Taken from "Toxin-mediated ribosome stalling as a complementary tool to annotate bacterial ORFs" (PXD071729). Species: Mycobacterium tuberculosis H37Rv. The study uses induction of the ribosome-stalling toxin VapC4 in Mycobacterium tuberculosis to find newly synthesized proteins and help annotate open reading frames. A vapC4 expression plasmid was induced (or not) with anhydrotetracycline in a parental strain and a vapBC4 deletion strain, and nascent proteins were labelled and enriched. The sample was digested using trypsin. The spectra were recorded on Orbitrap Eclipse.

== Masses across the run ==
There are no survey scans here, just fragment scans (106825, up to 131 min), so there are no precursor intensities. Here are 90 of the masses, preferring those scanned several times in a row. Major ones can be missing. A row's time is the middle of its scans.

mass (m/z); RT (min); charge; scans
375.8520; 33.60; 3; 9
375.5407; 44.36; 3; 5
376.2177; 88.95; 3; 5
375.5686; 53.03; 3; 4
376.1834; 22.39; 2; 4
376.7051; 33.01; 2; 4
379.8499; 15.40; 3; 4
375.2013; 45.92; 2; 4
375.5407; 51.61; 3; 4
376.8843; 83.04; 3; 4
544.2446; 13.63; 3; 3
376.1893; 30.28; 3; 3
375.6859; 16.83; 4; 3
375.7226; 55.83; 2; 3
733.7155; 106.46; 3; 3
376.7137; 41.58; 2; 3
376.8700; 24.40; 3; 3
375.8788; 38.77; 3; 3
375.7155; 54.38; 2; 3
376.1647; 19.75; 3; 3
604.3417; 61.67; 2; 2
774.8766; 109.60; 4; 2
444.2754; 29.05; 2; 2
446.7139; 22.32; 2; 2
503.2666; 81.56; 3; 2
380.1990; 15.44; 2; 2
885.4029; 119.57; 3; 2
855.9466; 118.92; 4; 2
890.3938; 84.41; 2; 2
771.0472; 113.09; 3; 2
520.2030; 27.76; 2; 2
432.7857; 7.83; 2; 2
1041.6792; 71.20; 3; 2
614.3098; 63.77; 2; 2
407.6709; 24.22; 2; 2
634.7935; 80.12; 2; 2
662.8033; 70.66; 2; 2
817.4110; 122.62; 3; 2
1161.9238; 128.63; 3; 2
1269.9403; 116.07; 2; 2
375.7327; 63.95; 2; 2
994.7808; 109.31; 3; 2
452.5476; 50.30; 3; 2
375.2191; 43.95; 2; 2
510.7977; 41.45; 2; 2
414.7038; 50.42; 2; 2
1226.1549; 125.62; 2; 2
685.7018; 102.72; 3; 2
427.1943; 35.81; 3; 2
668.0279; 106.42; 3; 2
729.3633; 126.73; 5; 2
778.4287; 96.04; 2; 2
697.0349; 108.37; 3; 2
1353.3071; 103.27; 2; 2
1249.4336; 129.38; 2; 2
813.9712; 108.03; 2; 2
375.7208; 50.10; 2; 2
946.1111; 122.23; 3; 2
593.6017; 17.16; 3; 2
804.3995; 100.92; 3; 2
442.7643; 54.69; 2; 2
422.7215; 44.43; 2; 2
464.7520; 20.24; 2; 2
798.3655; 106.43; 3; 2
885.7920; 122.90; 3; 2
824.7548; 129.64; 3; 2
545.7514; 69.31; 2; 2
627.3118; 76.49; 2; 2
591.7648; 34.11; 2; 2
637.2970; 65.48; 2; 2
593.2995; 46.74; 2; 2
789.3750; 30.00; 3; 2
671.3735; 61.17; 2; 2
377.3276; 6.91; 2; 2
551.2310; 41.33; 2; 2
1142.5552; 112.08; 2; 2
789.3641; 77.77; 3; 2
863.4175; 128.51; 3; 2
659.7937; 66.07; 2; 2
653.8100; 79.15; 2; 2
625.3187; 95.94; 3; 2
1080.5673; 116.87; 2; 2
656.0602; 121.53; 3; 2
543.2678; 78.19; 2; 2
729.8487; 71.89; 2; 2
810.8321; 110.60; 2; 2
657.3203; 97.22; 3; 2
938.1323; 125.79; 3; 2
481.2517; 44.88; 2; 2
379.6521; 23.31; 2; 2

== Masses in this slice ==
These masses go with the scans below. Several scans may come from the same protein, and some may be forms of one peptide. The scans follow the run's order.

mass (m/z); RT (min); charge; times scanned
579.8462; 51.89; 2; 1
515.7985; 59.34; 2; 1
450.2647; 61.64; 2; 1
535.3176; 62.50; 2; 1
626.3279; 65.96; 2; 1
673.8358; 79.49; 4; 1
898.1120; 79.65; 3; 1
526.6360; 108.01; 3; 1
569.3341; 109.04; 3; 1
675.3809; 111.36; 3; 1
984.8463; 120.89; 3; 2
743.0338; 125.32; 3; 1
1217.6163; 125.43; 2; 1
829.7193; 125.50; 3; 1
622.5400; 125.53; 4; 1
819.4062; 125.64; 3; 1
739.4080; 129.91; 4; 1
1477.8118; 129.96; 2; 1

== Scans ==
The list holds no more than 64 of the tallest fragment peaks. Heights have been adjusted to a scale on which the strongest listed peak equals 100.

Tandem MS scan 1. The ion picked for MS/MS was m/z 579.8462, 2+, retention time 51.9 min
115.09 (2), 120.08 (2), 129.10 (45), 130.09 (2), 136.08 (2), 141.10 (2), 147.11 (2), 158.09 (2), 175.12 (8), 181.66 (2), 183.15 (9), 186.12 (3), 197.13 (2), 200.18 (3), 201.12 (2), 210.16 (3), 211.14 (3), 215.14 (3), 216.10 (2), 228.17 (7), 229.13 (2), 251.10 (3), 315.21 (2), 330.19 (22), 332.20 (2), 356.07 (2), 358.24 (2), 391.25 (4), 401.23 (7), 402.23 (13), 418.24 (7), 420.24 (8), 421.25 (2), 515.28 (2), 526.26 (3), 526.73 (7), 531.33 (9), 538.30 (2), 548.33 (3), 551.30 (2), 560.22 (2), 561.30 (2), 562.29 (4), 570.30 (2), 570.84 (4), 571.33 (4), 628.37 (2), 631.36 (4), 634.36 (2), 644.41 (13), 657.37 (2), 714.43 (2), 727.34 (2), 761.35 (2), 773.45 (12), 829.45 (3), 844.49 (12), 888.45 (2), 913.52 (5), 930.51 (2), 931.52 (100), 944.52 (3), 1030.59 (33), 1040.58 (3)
Possible peptides:
1. KVSAELITAAR (firm)
From: Electron transfer flavoprotein subunit alpha (etfA, P9WNG9)
Peak assignments: 175.12 is y_1; 418.24 is y_4; 531.33 is y_5; 644.41 is y_6; 773.45 is y_7; 844.49 is y_8; 931.52 is y_9; 1030.59 is y_10; 228.17 is b_2; 315.21 is b_3; 515.28 is b_5; 628.37 is b_6; 158.09 is y_1-NH3; 229.13 is y_2-NH3; 210.16 is b_2-H2O; 211.14 is b_2-NH3; 200.18 is a_2; 570.84 is p-H2O++; 571.33 is p-NH3++; 197.13 is int(IT-H2O); 215.14 is int(IT)

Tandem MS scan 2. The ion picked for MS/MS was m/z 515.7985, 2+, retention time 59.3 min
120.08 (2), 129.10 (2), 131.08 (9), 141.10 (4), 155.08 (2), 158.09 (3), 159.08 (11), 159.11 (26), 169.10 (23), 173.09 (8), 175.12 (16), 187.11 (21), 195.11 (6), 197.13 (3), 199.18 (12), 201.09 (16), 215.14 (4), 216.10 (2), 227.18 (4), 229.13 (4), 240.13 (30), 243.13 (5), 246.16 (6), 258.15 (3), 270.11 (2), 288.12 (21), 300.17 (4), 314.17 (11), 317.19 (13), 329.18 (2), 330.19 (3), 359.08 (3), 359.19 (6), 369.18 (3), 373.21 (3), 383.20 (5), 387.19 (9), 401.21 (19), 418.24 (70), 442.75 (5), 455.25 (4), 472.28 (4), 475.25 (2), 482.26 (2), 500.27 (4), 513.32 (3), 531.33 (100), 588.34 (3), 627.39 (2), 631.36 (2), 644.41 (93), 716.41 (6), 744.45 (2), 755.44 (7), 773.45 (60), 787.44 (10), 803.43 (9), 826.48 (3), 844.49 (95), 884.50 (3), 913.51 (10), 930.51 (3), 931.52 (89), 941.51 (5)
Compared with scan 1, the neutral mass is about 128.10 Da lighter. The peaks in common include that scan's y_1, y_4, y_5, y_6, y_7, y_8 and y_9. Shifted by that mass: that scan's b_3 to 187.11 (b_2 here), b_5 to 387.19 (b_4 here), b_6 to 500.27 (b_5 here).
Possible peptides:
1. VSAELITAAR (firm)
From: Electron transfer flavoprotein subunit alpha (etfA, P9WNG9)
Peak assignments: 175.12 is y_1; 246.16 is y_2; 317.19 is y_3; 418.24 is y_4; 531.33 is y_5; 644.41 is y_6; 773.45 is y_7; 844.49 is y_8; 931.52 is y_9; 187.11 is b_2; 258.15 is b_3; 387.19 is b_4; 500.27 is b_5; 158.09 is y_1-NH3; 229.13 is y_2-NH3; 300.17 is y_3-NH3; 513.32 is y_5-H2O; 627.39 is y_6-NH3; 755.44 is y_7-H2O; 826.48 is y_8-H2O; 913.51 is y_9-H2O; 169.10 is b_2-H2O; 240.13 is b_3-H2O; 369.18 is b_4-H2O; 482.26 is b_5-H2O; 159.11 is a_2; 359.19 is a_4; 472.28 is a_5; 131.08 is int(SA-CO); 155.08 is int(TA-H2O); 159.08 is int(SA); 173.09 is int(TA); 197.13 is int(IT-H2O); 199.18 is int(LI-CO); 201.09 is int(AE); 215.14 is int(IT); 227.18 is int(LI); 243.13 is int(EL); 270.11 is int(SAE-H2O); 288.12 is int(SAE); 314.17 is int(AEL); 401.21 is int(SAEL)

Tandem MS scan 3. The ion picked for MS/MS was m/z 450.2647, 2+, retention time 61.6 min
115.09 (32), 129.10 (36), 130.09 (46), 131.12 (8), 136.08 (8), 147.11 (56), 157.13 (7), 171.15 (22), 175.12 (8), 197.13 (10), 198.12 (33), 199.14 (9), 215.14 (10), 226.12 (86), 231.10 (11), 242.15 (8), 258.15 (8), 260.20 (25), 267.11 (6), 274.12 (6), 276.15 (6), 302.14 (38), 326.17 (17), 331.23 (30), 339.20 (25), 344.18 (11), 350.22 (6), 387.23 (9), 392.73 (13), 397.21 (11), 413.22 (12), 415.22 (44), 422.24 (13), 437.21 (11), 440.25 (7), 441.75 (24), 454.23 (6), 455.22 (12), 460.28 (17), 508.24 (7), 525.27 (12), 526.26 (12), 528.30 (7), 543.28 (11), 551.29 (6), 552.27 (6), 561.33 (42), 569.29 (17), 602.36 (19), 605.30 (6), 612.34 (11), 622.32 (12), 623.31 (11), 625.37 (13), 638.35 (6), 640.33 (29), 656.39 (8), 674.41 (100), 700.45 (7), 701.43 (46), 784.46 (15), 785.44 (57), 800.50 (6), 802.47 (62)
Possible peptides:
1. PQLTEAIK (firm)
From: Electron transfer flavoprotein subunit alpha (etfA, P9WNG9)
Peak assignments: 147.11 is y_1; 260.20 is y_2; 331.23 is y_3; 460.28 is y_4; 561.33 is y_5; 674.41 is y_6; 802.47 is y_7; 226.12 is b_2; 339.20 is b_3; 440.25 is b_4; 569.29 is b_5; 640.33 is b_6; 129.10 is y_1-H2O; 130.09 is y_1-NH3; 784.46 is y_7-H2O; 785.44 is y_7-NH3; 392.73 is y_7-H2O++; 422.24 is b_4-H2O; 551.29 is b_5-H2O; 552.27 is b_5-NH3; 622.32 is b_6-H2O; 623.31 is b_6-NH3; 198.12 is a_2; 612.34 is a_6; 441.75 is p-NH3++; 197.13 is int(LT-H2O); 215.14 is int(LT); 231.10 is int(TE); 242.15 is int(QL); 302.14 is int(TEA); 326.17 is int(LTE-H2O); 344.18 is int(LTE); 415.22 is int(LTEA)

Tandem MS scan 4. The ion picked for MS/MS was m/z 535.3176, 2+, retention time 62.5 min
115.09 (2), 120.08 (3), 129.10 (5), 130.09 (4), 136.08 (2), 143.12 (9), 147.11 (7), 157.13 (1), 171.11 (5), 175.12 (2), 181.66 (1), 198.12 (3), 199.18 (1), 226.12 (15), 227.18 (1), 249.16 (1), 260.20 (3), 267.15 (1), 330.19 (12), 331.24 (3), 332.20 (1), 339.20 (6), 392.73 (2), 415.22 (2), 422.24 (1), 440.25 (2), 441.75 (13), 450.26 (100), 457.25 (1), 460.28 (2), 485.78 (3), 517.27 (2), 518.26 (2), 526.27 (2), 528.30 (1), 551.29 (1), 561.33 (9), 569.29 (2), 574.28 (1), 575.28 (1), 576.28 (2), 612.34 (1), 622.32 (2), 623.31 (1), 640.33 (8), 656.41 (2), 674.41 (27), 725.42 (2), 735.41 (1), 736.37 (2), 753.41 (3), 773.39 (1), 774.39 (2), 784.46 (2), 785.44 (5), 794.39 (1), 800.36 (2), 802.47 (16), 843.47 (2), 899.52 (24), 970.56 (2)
Compared with scan 3, this peptide measures about 170.11 Da heavier. Shared peaks include that scan's y_1, y_2, y_3, y_4, y_5, y_6 and y_7.
Possible peptides:
1. VAPQLTEAIK (firm)
From: Electron transfer flavoprotein subunit alpha (etfA, P9WNG9)
Peak assignments: 147.11 is y_1; 260.20 is y_2; 331.24 is y_3; 460.28 is y_4; 561.33 is y_5; 674.41 is y_6; 802.47 is y_7; 899.52 is y_8; 450.26 is y_8++; 970.56 is y_9; 485.78 is y_9++; 171.11 is b_2; 129.10 is y_1-H2O; 130.09 is y_1-NH3; 656.41 is y_6-H2O; 784.46 is y_7-H2O; 785.44 is y_7-NH3; 392.73 is y_7-H2O++; 441.75 is y_8-NH3++; 143.12 is a_2; 198.12 is int(PQ-CO); 226.12 is int(PQ); 339.20 is int(PQL); 415.22 is int(LTEA); 440.25 is int(PQLT); 569.29 is int(PQLTE); 640.33 is int(PQLTEA)

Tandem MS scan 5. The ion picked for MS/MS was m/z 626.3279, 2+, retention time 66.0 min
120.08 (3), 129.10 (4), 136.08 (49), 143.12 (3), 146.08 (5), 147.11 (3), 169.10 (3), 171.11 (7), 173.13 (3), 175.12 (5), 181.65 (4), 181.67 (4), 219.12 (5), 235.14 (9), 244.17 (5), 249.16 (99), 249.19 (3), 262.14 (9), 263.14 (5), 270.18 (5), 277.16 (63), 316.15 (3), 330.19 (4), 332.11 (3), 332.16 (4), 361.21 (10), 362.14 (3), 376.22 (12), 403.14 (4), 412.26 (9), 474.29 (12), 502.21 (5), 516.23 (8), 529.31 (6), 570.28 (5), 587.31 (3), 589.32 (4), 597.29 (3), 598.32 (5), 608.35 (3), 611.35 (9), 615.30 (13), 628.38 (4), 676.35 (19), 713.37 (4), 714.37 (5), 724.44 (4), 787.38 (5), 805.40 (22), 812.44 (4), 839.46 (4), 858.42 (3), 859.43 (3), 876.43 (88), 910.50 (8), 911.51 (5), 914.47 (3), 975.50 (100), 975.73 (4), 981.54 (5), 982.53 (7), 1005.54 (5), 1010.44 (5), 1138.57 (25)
Possible peptides:
1. IYVAESDLVDK (firm)
From: Electron transfer flavoprotein subunit alpha (etfA, P9WNG9)
Peak assignments: 147.11 is y_1; 262.14 is y_2; 361.21 is y_3; 474.29 is y_4; 589.32 is y_5; 676.35 is y_6; 805.40 is y_7; 876.43 is y_8; 975.50 is y_9; 1138.57 is y_10; 277.16 is b_2; 376.22 is b_3; 129.10 is y_1-H2O; 787.38 is y_7-H2O; 858.42 is y_8-H2O; 249.16 is a_2; 143.12 is int(VA-CO); 171.11 is int(VA); 235.14 is int(YV-CO); 263.14 is int(YV); 316.15 is int(SDL); 332.11 is int(ESD); 403.14 is int(AESD); 136.08 is imm(Y); 859.43 is y_8-H2O iso1

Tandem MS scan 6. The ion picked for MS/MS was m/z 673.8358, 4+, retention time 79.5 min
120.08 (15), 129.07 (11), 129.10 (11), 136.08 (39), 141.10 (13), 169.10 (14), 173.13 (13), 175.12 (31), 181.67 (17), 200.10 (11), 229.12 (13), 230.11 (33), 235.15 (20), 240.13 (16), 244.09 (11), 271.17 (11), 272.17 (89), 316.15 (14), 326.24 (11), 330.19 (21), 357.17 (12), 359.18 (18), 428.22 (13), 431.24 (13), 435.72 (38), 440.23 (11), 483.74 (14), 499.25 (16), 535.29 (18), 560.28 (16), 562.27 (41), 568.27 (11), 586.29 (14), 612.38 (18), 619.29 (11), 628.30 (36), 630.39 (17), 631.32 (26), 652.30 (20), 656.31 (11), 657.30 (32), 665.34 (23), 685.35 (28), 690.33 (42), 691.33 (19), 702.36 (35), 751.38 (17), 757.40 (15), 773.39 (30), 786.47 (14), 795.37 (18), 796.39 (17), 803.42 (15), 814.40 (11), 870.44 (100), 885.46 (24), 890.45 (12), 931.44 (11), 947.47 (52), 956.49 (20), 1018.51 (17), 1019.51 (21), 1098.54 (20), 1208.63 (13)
Possible peptides:
1. AGAVEAEPAAGAGEQVSVEVPAAAENAAR (firm)
From: Electron transfer flavoprotein subunit alpha (etfA, P9WNG9)
Peak assignments: 175.12 is y_1; 431.24 is y_4; 560.28 is y_5; 631.32 is y_6; 702.36 is y_7; 773.39 is y_8; 870.44 is y_9; 435.72 is y_9++; 1098.54 is y_11; 129.07 is b_2; 200.10 is b_3; 428.22 is b_5; 499.25 is b_6; 628.30 is b_7; 796.39 is b_9; 240.13 is int(PAA); 357.17 is int(EQV)

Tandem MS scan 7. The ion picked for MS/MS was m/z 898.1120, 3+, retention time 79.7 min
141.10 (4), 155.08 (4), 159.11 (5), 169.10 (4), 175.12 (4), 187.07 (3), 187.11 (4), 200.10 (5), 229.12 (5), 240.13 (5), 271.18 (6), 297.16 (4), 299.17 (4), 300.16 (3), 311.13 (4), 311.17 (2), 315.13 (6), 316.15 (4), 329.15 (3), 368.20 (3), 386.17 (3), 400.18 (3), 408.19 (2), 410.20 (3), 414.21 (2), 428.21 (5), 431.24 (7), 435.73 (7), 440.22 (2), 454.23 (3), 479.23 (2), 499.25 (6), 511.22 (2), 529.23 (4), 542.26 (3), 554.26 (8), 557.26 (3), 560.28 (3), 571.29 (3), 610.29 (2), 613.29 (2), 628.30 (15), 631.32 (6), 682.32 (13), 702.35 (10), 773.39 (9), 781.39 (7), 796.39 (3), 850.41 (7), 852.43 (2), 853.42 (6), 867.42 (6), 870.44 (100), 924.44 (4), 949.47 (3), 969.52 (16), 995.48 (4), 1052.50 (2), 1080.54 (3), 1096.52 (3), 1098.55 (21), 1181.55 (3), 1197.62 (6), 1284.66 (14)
The same neutral mass as scan 6, at another charge and at about the same time. Shared peaks include scan 6's y_4, y_5, y_6, y_7, y_8, y_9, y_9++ and y_11.
Possible peptides:
1. AGAVEAEPAAGAGEQVSVEVPAAAENAAR (firm)
From: Electron transfer flavoprotein subunit alpha (etfA, P9WNG9)
Peak assignments: 175.12 is y_1; 431.24 is y_4; 560.28 is y_5; 631.32 is y_6; 702.35 is y_7; 773.39 is y_8; 870.44 is y_9; 435.73 is y_9++; 969.52 is y_10; 1098.55 is y_11; 1197.62 is y_12; 1284.66 is y_13; 200.10 is b_3; 299.17 is b_4; 428.21 is b_5; 499.25 is b_6; 628.30 is b_7; 796.39 is b_9; 867.42 is b_10; 924.44 is b_11; 995.48 is b_12; 1052.50 is b_13; 1181.55 is b_14; 414.21 is y_4-NH3; 852.43 is y_9-H2O; 853.42 is y_9-NH3; 1080.54 is y_11-H2O; 410.20 is b_5-H2O; 610.29 is b_7-H2O; 271.18 is a_4; 141.10 is int(PA-CO); 159.11 is int(VS-CO); 169.10 is int(PA); 187.07 is int(GE); 187.11 is int(VS); 229.12 is int(VE); 240.13 is int(PAA); 297.16 is int(PAAG); 300.16 is int(AVE); 311.17 is int(PAAA); 315.13 is int(GEQ); 316.15 is int(SVE); 368.20 is int(PAAGA); 386.17 is int(AGEQ); 440.22 is int(PAAAE); 554.26 is int(PAAAEN)

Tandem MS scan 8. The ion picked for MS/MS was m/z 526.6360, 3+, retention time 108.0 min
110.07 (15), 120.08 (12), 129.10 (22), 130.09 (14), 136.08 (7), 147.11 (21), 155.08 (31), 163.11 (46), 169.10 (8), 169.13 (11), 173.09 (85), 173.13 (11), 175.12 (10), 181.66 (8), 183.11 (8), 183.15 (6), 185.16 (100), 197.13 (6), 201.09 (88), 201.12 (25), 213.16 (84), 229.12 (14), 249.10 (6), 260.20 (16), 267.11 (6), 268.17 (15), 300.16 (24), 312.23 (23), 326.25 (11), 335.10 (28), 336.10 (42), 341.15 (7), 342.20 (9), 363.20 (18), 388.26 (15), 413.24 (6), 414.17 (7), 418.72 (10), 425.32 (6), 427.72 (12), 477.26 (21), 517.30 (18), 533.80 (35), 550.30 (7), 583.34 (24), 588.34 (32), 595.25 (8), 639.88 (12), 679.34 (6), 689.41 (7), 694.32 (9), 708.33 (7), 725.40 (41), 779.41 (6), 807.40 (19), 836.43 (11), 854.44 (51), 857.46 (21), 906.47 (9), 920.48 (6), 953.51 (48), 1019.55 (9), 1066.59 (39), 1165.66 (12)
Possible peptides:
1. AEVLVLVEHAEGALK (firm)
From: Electron transfer flavoprotein subunit alpha (etfA, P9WNG9)
Peak assignments: 147.11 is y_1; 260.20 is y_2; 388.26 is y_4; 517.30 is y_5; 588.34 is y_6; 725.40 is y_7; 363.20 is y_7++; 854.44 is y_8; 427.72 is y_8++; 953.51 is y_9; 477.26 is y_9++; 1066.59 is y_10; 533.80 is y_10++; 1165.66 is y_11; 583.34 is y_11++; 639.88 is y_12++; 689.41 is y_13++; 201.09 is b_2; 300.16 is b_3; 413.24 is b_4; 129.10 is y_1-H2O; 130.09 is y_1-NH3; 836.43 is y_8-H2O; 418.72 is y_8-H2O++; 173.09 is a_2; 185.16 is int(VL-CO); 201.12 is int(EV-CO); 213.16 is int(VL); 229.12 is int(EV); 249.10 is int(EH-H2O); 267.11 is int(EH); 312.23 is int(VLV); 326.25 is int(LVL); 342.20 is int(EVL); 425.32 is int(VLVL); 110.07 is imm(H)

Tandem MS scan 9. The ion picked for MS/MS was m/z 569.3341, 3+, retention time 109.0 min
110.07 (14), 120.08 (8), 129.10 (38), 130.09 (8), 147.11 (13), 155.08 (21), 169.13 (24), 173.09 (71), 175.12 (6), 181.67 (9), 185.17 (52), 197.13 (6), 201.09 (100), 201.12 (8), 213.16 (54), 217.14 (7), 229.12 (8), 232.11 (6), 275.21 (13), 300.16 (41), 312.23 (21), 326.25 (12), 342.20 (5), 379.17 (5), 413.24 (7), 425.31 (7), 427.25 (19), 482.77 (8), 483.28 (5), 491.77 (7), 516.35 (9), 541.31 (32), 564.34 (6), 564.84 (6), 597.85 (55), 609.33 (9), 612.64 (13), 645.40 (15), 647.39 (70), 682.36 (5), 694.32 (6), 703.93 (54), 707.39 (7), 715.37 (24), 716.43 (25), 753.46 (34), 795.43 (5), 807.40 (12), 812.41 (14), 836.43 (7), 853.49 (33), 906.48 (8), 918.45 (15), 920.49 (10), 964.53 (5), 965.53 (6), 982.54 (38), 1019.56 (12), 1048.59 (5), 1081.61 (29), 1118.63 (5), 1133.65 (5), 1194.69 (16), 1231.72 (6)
Compared with scan 8, the neutral mass is about 128.09 Da heavier. Shared peaks include that scan's b_2, b_3, b_4 and y_1. Moved by the same mass, divided by the ion's charge: that scan's y_4 to 516.35 (y_5 here), y_5 to 645.40 (y_6 here), y_6 to 716.43 (y_7 here), y_7++ to 427.25 (y_8++ here), y_8 to 982.54 (y_9 here).
Possible peptides:
1. AEVLVLVEHAEGALKK (firm)
From: Electron transfer flavoprotein subunit alpha (etfA, P9WNG9)
Peak assignments: 147.11 is y_1; 275.21 is y_2; 516.35 is y_5; 645.40 is y_6; 716.43 is y_7; 427.25 is y_8++; 982.54 is y_9; 491.77 is y_9++; 1081.61 is y_10; 541.31 is y_10++; 1194.69 is y_11; 597.85 is y_11++; 647.39 is y_12++; 703.93 is y_13++; 753.46 is y_14++; 201.09 is b_2; 300.16 is b_3; 413.24 is b_4; 129.10 is y_1-H2O; 130.09 is y_1-NH3; 964.53 is y_9-H2O; 482.77 is y_9-H2O++; 173.09 is a_2; 853.49 is p++; 185.17 is int(VL-CO); 201.12 is int(EV-CO); 213.16 is int(VL); 229.12 is int(EV); 312.23 is int(VLV); 326.25 is int(LVL); 342.20 is int(EVL); 425.31 is int(VLVL); 110.07 is imm(H); 965.53 is y_9-H2O iso1

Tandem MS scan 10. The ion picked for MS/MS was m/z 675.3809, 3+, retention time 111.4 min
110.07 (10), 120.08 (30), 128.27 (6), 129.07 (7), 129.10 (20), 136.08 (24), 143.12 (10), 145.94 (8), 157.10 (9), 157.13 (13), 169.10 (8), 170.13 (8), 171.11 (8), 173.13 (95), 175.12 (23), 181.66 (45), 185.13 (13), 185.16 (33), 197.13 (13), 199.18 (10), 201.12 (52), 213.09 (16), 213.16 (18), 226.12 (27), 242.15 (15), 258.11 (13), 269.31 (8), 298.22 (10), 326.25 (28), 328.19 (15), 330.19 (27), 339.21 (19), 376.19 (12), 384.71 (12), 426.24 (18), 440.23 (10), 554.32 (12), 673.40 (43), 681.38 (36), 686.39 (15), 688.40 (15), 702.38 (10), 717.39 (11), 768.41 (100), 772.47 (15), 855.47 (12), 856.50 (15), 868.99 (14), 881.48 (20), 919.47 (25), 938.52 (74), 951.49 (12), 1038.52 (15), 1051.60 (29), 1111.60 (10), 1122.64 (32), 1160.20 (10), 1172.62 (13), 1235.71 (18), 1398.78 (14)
Possible peptides:
1. TVSPQLYIALGISGAIQHR (firm)
From: Electron transfer flavoprotein subunit alpha (etfA, P9WNG9)
Peak assignments: 175.12 is y_1; 440.23 is y_3; 681.38 is y_6; 768.41 is y_7; 384.71 is y_7++; 881.48 is y_8; 938.52 is y_9; 1051.60 is y_10; 1122.64 is y_11; 1235.71 is y_12; 1398.78 is y_13; 868.99 is y_16++; 201.12 is b_2; 173.13 is a_2; 129.07 is int(GA); 143.12 is int(LG-CO); 157.13 is int(IA-CO); 171.11 is int(LG); 185.13 is int(IA); 226.12 is int(PQ); 242.15 is int(QL); 426.24 is int(SPQL); 110.07 is imm(H); 136.08 is imm(Y)

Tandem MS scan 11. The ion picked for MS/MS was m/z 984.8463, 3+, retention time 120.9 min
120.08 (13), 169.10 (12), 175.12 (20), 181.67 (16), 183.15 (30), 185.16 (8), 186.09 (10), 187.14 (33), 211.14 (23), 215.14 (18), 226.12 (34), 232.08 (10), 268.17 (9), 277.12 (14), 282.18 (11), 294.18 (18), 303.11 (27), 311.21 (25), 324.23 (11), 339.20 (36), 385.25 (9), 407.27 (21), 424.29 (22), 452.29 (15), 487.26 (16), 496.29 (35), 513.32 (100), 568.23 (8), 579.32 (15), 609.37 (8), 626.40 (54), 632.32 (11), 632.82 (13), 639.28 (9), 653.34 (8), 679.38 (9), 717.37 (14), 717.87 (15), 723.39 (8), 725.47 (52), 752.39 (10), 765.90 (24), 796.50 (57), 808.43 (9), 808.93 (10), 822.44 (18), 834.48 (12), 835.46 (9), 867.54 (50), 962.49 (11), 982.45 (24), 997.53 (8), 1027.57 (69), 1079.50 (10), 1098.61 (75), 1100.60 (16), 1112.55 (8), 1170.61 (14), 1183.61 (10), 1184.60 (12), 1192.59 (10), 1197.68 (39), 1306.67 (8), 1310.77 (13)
Possible peptides:
1. TIVAVNKDEEAPIFEIADYGVVGDLFK (good)
From: Electron transfer flavoprotein subunit alpha (etfA, P9WNG9)
Peak assignments: 294.18 is y_2; 407.27 is y_3; 579.32 is y_5; 834.48 is y_8; 997.53 is y_9; 1112.55 is y_10; 1183.61 is y_11; 215.14 is b_2; 385.25 is b_4; 1170.61 is b_11; 187.14 is a_2; 120.08 is imm(F); 1184.60 is y_11 iso1
Apparently also in the isolation window: LGPAITELATHVDDPLLVAC[Carbamidomethyl]AAVLPQLR [z=3] - 175.12 is y_1; 268.17 is b_3; 339.20 is b_4; 452.29 is b_5; 513.32 is y_4; 626.40 is y_5; 725.47 is y_6; 796.50 is y_7; 867.54 is y_8; 1027.57 is y_9; 1098.61 is y_10; 1197.68 is y_11; 1310.77 is y_12

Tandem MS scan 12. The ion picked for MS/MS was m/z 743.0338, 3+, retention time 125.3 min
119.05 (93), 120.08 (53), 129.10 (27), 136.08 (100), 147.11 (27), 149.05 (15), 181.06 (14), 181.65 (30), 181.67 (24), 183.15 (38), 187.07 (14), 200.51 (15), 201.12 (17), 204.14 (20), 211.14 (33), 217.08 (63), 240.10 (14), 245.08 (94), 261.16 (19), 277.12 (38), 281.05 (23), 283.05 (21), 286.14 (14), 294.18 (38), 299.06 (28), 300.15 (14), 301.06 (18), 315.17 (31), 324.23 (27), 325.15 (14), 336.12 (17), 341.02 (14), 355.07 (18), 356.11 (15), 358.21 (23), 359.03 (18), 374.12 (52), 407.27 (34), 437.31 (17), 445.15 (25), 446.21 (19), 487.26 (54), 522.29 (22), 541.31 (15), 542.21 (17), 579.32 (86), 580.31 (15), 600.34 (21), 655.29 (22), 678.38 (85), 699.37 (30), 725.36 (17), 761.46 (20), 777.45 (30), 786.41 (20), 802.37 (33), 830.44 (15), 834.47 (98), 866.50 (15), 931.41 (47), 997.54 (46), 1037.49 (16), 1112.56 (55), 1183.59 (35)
Compared with scan 11, the neutral mass is about 725.44 Da lighter. Shared peaks include scan 11's y_2, y_3, y_5, y_8, y_9, y_10 and y_11.
Possible peptides:
1. DEEAPIFEIADYGVVGDLFK (firm)
From: Electron transfer flavoprotein subunit alpha (etfA, P9WNG9)
Peak assignments: 147.11 is y_1; 294.18 is y_2; 407.27 is y_3; 204.14 is y_3++; 522.29 is y_4; 579.32 is y_5; 678.38 is y_6; 777.45 is y_7; 834.47 is y_8; 997.54 is y_9; 1112.56 is y_10; 1183.59 is y_11; 245.08 is b_2; 374.12 is b_3; 445.15 is b_4; 542.21 is b_5; 655.29 is b_6; 802.37 is b_7; 931.41 is b_8; 129.10 is y_1-H2O; 356.11 is b_3-H2O; 217.08 is a_2; 183.15 is int(PI-CO); 187.07 is int(AD); 211.14 is int(PI); 277.12 is int(FE); 300.15 is int(IAD); 336.12 is int(DYG); 358.21 is int(PIF); 487.26 is int(PIFE); 120.08 is imm(F); 136.08 is imm(Y)

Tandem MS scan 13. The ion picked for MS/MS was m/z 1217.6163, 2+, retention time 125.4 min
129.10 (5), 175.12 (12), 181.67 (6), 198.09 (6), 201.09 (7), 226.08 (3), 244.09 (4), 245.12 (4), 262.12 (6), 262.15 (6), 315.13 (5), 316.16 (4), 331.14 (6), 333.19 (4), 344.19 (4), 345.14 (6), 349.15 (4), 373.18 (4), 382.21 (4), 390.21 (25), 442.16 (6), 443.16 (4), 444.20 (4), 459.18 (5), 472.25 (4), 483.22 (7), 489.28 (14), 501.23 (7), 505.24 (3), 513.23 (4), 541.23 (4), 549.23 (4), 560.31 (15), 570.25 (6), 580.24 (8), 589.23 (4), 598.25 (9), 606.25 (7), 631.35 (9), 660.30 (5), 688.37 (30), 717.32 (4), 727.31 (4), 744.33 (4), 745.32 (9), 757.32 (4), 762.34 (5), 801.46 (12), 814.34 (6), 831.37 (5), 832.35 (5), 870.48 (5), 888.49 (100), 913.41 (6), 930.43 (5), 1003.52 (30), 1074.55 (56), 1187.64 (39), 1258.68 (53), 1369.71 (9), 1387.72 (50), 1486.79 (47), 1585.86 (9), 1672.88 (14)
Possible peptides:
1. GVGSAENFSVVEALADSLGAAVGASR (firm)
From: Electron transfer flavoprotein subunit alpha (etfA, P9WNG9)
Peak assignments: 175.12 is y_1; 262.15 is y_2; 333.19 is y_3; 390.21 is y_4; 489.28 is y_5; 560.31 is y_6; 631.35 is y_7; 688.37 is y_8; 801.46 is y_9; 888.49 is y_10; 1003.52 is y_11; 1074.55 is y_12; 1187.64 is y_13; 1258.68 is y_14; 1387.72 is y_15; 1486.79 is y_16; 1585.86 is y_17; 1672.88 is y_18; 501.23 is b_6; 762.34 is b_8; 245.12 is y_2-NH3; 316.16 is y_3-NH3; 373.18 is y_4-NH3; 472.25 is y_5-NH3; 870.48 is y_10-H2O; 1369.71 is y_15-H2O; 483.22 is b_6-H2O; 598.25 is b_7-NH3; 744.33 is b_8-H2O; 745.32 is b_8-NH3; 831.37 is b_9-H2O; 832.35 is b_9-NH3; 930.43 is b_10-H2O; 129.10 is a_2; 201.09 is int(AE); 226.08 is int(EN-H2O); 244.09 is int(EN); 262.12 is int(NF); 315.13 is int(AEN); 331.14 is int(NFS-H2O); 345.14 is int(GSAE); 349.15 is int(NFS)

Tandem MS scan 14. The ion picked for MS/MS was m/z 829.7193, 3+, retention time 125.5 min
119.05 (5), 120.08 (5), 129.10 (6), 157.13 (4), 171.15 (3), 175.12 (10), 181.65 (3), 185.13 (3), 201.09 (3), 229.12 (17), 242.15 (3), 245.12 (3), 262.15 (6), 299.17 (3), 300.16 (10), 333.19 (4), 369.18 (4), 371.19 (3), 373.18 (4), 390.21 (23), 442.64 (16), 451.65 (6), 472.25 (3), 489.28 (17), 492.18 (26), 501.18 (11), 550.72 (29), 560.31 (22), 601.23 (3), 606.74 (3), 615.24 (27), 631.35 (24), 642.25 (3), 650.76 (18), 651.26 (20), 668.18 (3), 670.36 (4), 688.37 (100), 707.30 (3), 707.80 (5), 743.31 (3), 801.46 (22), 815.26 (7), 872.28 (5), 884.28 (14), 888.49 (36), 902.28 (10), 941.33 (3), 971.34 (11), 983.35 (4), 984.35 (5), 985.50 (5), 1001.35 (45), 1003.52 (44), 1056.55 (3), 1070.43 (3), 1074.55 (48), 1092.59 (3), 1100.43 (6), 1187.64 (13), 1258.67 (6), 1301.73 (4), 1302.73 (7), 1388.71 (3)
Compared with scan 13, this peptide measures about 52.92 Da heavier. The peaks in common include scan 13's y_7, y_8, y_9, y_10, y_11, y_12, y_13 and y_14. Shifted by that mass: scan 13's b_8 to 815.26.
Possible peptides:
1. GVGSAENFSVVEALADSLGAAVGASR and an iron(III) ion in place of three protons (+52.911 Da), position not fixed by the fragments (good)
From: Electron transfer flavoprotein subunit alpha (etfA, P9WNG9)
Peak assignments: 175.12 is y_1; 262.15 is y_2; 333.19 is y_3; 390.21 is y_4; 489.28 is y_5; 560.31 is y_6; 631.35 is y_7; 688.37 is y_8; 801.46 is y_9; 888.49 is y_10; 1003.52 is y_11; 1074.55 is y_12; 1187.64 is y_13; 1258.67 is y_14; 668.18 is b_7; 815.26 is b_8; 902.28 is b_9; 1001.35 is b_10; 1100.43 is b_11; 245.12 is y_2-NH3; 373.18 is y_4-NH3; 472.25 is y_5-NH3; 670.36 is y_8-H2O; 985.50 is y_11-H2O; 1056.55 is y_12-H2O; 884.28 is b_9-H2O; 983.35 is b_10-H2O; 129.10 is a_2; 157.13 is int(AL-CO); 185.13 is int(AL); 201.09 is int(EA); 229.12 is int(VE); 242.15 is int(LGA); 299.17 is int(GAAV); 300.16 is int(VEA); 371.19 is int(ALAD); 120.08 is imm(F); 984.35 is b_10-H2O iso1

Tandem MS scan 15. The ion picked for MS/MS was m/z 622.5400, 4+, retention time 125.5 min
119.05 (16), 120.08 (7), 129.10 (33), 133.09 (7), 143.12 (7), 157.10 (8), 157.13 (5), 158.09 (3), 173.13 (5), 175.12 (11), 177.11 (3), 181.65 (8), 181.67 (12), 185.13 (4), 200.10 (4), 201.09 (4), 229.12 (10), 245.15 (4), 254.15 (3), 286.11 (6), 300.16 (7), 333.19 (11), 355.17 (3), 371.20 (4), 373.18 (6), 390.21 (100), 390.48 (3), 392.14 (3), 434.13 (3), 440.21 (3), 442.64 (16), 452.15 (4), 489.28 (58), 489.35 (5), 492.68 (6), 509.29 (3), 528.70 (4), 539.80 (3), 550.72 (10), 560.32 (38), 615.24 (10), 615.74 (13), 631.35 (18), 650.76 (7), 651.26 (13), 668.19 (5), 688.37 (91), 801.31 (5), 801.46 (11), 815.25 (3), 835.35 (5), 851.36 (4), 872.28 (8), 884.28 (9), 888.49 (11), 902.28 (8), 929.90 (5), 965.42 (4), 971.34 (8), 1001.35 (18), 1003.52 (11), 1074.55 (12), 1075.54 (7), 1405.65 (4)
Same neutral mass as scan 14, at another charge and at about the same time. Recurring here: that scan's y_5, y_6, y_7, y_8, y_9, y_10, y_11 and y_12.
Possible peptides:
1. GVGSAENFSVVEALADSLGAAVGASR with an iron(III) ion in place of three protons (+52.911 Da); the site is not settled (good)
From: Electron transfer flavoprotein subunit alpha (etfA, P9WNG9)
Peak assignments: 175.12 is y_1; 333.19 is y_3; 390.21 is y_4; 489.28 is y_5; 245.15 is y_5++; 560.32 is y_6; 631.35 is y_7; 688.37 is y_8; 801.46 is y_9; 888.49 is y_10; 1003.52 is y_11; 1074.55 is y_12; 157.10 is b_2; 668.19 is b_7; 815.25 is b_8; 902.28 is b_9; 1001.35 is b_10; 158.09 is y_1-NH3; 373.18 is y_4-NH3; 884.28 is b_9-H2O; 129.10 is a_2; 157.13 is int(AL-CO); 185.13 is int(AL); 200.10 is int(GAA); 201.09 is int(EA); 229.12 is int(VE); 300.16 is int(VEA); 120.08 is imm(F)

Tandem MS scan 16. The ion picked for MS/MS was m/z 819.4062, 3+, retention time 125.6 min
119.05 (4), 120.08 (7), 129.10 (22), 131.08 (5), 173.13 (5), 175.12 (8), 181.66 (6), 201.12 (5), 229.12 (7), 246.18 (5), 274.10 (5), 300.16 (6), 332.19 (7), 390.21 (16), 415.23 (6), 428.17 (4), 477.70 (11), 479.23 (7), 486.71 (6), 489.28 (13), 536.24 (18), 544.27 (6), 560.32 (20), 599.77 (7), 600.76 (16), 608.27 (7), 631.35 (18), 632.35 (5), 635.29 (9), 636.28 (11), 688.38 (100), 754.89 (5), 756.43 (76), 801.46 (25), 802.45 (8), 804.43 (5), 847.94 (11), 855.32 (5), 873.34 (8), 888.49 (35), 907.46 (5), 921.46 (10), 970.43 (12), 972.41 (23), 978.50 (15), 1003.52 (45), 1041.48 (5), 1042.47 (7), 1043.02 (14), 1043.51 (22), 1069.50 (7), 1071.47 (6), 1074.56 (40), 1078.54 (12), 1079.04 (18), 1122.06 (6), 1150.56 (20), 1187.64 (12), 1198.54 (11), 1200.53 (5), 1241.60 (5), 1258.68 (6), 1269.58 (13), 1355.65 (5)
Relative to scan 13, the neutral mass is about 21.98 Da heavier. The peaks in common include scan 13's y_7, y_8, y_9, y_10, y_11, y_12, y_13 and y_14.
Possible peptides:
1. GVGSAENFSVVEALADSLGAAVGASR with a sodium ion in place of a proton (+21.982 Da); the site is not settled (good)
From: Electron transfer flavoprotein subunit alpha (etfA, P9WNG9)
Peak assignments: 175.12 is y_1; 390.21 is y_4; 489.28 is y_5; 560.32 is y_6; 631.35 is y_7; 688.38 is y_8; 801.46 is y_9; 888.49 is y_10; 1003.52 is y_11; 1074.56 is y_12; 1187.64 is y_13; 1258.68 is y_14; 754.89 is y_16++; 804.43 is y_17++; 847.94 is y_18++; 921.46 is y_19++; 978.50 is y_20++; 1043.02 is y_21++; 1078.54 is y_22++; 1122.06 is y_23++; 1150.56 is y_24++; 1198.54 is b_12; 1269.58 is b_13; 129.10 is a_2; 173.13 is int(SL-CO); 201.12 is int(SL); 274.10 is int(ADS); 300.16 is int(LAD); 120.08 is imm(F); 1043.51 is y_21++ iso1; 1079.04 is y_22++ iso1

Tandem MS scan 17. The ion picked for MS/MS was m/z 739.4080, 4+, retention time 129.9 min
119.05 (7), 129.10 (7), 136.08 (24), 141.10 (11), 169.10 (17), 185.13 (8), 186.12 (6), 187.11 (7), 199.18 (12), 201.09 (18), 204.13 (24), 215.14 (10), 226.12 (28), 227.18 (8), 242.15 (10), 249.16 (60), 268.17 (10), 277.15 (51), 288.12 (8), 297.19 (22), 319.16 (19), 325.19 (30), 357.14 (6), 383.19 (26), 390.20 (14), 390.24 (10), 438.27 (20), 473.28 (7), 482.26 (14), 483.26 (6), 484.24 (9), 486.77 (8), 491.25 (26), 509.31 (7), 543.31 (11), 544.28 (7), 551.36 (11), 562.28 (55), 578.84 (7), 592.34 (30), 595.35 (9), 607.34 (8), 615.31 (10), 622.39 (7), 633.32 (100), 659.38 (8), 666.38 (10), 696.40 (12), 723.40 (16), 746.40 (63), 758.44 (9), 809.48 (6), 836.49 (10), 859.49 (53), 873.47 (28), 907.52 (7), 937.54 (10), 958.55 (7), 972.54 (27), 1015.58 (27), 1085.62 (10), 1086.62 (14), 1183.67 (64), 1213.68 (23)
Possible peptides:
1. YLITPAVDVLAGLAESSAPAGVLIAATADGK (firm)
From: Electron transfer flavoprotein subunit alpha (etfA, P9WNG9)
Peak assignments: 204.13 is y_2; 319.16 is y_3; 390.20 is y_4; 491.25 is y_5; 562.28 is y_6; 633.32 is y_7; 746.40 is y_8; 859.49 is y_9; 958.55 is y_10; 1015.58 is y_11; 1086.62 is y_12; 1183.67 is y_13; 592.34 is y_13++; 277.15 is b_2; 390.24 is b_3; 659.38 is b_6; 873.47 is b_8; 972.54 is b_9; 1085.62 is b_10; 1213.68 is b_12; 129.10 is y_1-H2O; 186.12 is y_2-H2O; 187.11 is y_2-NH3; 615.31 is y_7-H2O; 473.28 is b_4-H2O; 249.16 is a_2; 141.10 is int(PA-CO); 169.10 is int(PA); 185.13 is int(LA); 199.18 is int(LI-CO); 201.09 is int(AE); 215.14 is int(IT); 226.12 is int(PAG); 227.18 is int(LI); 242.15 is int(LAG); 268.17 is int(PAV); 288.12 is int(AES); 325.19 is int(PAGV); 383.19 is int(PAVD); 438.27 is int(PAGVL); 482.26 is int(PAVDV); 551.36 is int(PAGVLI); 595.35 is int(PAVDVL); 136.08 is imm(Y)

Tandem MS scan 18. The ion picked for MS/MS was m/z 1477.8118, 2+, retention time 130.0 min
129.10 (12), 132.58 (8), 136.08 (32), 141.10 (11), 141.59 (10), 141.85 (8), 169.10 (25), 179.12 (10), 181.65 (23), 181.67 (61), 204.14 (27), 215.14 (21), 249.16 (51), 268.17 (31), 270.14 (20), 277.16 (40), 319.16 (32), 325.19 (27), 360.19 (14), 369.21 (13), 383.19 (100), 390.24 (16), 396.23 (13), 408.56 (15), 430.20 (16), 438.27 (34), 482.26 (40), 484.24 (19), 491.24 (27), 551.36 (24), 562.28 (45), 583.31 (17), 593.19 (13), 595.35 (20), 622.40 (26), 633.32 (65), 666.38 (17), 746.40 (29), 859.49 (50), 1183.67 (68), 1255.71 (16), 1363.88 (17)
Same neutral mass as scan 17, at another charge and at about the same time. Shared peaks include that scan's y_2, y_3, y_5, y_6, y_7, y_8, y_9 and y_13.
Possible peptides:
1. YLITPAVDVLAGLAESSAPAGVLIAATADGK (good)
From: Electron transfer flavoprotein subunit alpha (etfA, P9WNG9)
Peak assignments: 204.14 is y_2; 319.16 is y_3; 491.24 is y_5; 562.28 is y_6; 633.32 is y_7; 746.40 is y_8; 859.49 is y_9; 1183.67 is y_13; 277.16 is b_2; 390.24 is b_3; 129.10 is y_1-H2O; 249.16 is a_2; 141.10 is int(PA-CO); 169.10 is int(PA); 215.14 is int(IT); 268.17 is int(PAV); 270.14 is int(TPA); 325.19 is int(PAGV); 369.21 is int(TPAV); 383.19 is int(PAVD); 438.27 is int(PAGVL); 482.26 is int(PAVDV); 595.35 is int(PAVDVL); 136.08 is imm(Y)

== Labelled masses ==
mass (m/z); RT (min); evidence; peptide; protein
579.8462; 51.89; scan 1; KVSAELITAAR; etfA
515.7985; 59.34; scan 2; VSAELITAAR; etfA
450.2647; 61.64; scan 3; PQLTEAIK; etfA
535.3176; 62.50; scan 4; VAPQLTEAIK; etfA
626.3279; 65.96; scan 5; IYVAESDLVDK; etfA
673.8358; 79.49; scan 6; AGAVEAEPAAGAGEQVSVEVPAAAENAAR; etfA
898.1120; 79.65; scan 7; AGAVEAEPAAGAGEQVSVEVPAAAENAAR; etfA
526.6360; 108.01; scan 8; AEVLVLVEHAEGALK; etfA
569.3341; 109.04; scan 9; AEVLVLVEHAEGALKK; etfA
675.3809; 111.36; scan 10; TVSPQLYIALGISGAIQHR; etfA
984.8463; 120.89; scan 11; TIVAVNKDEEAPIFEIADYGVVGDLFK; etfA
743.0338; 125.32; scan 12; DEEAPIFEIADYGVVGDLFK; etfA
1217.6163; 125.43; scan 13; GVGSAENFSVVEALADSLGAAVGASR; etfA
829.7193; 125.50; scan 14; GVGSAENFSVVEALADSLGAAVGASR and an iron(III) ion in place of three protons (+52.911 Da), position not fixed by the fragments; etfA
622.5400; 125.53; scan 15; GVGSAENFSVVEALADSLGAAVGASR with an iron(III) ion in place of three protons (+52.911 Da) (unlocalised); etfA
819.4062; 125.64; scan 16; GVGSAENFSVVEALADSLGAAVGASR with a sodium ion in place of a proton (+21.982 Da); the site is not settled; etfA
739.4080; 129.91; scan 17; YLITPAVDVLAGLAESSAPAGVLIAATADGK; etfA
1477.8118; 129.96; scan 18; YLITPAVDVLAGLAESSAPAGVLIAATADGK; etfA

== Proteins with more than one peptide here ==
- Scans 1, 2, 3, 4, 5, 6, 7, 8, 9, 10, 11, 12, 13, 14, 15, 16, 17 and 18: 13 peptides of Electron transfer flavoprotein subunit alpha (etfA, P9WNG9). These scans cover residues 2-27, 58-99, 152-180, 207-232, 252-270 and 278-314 of its 318 residues.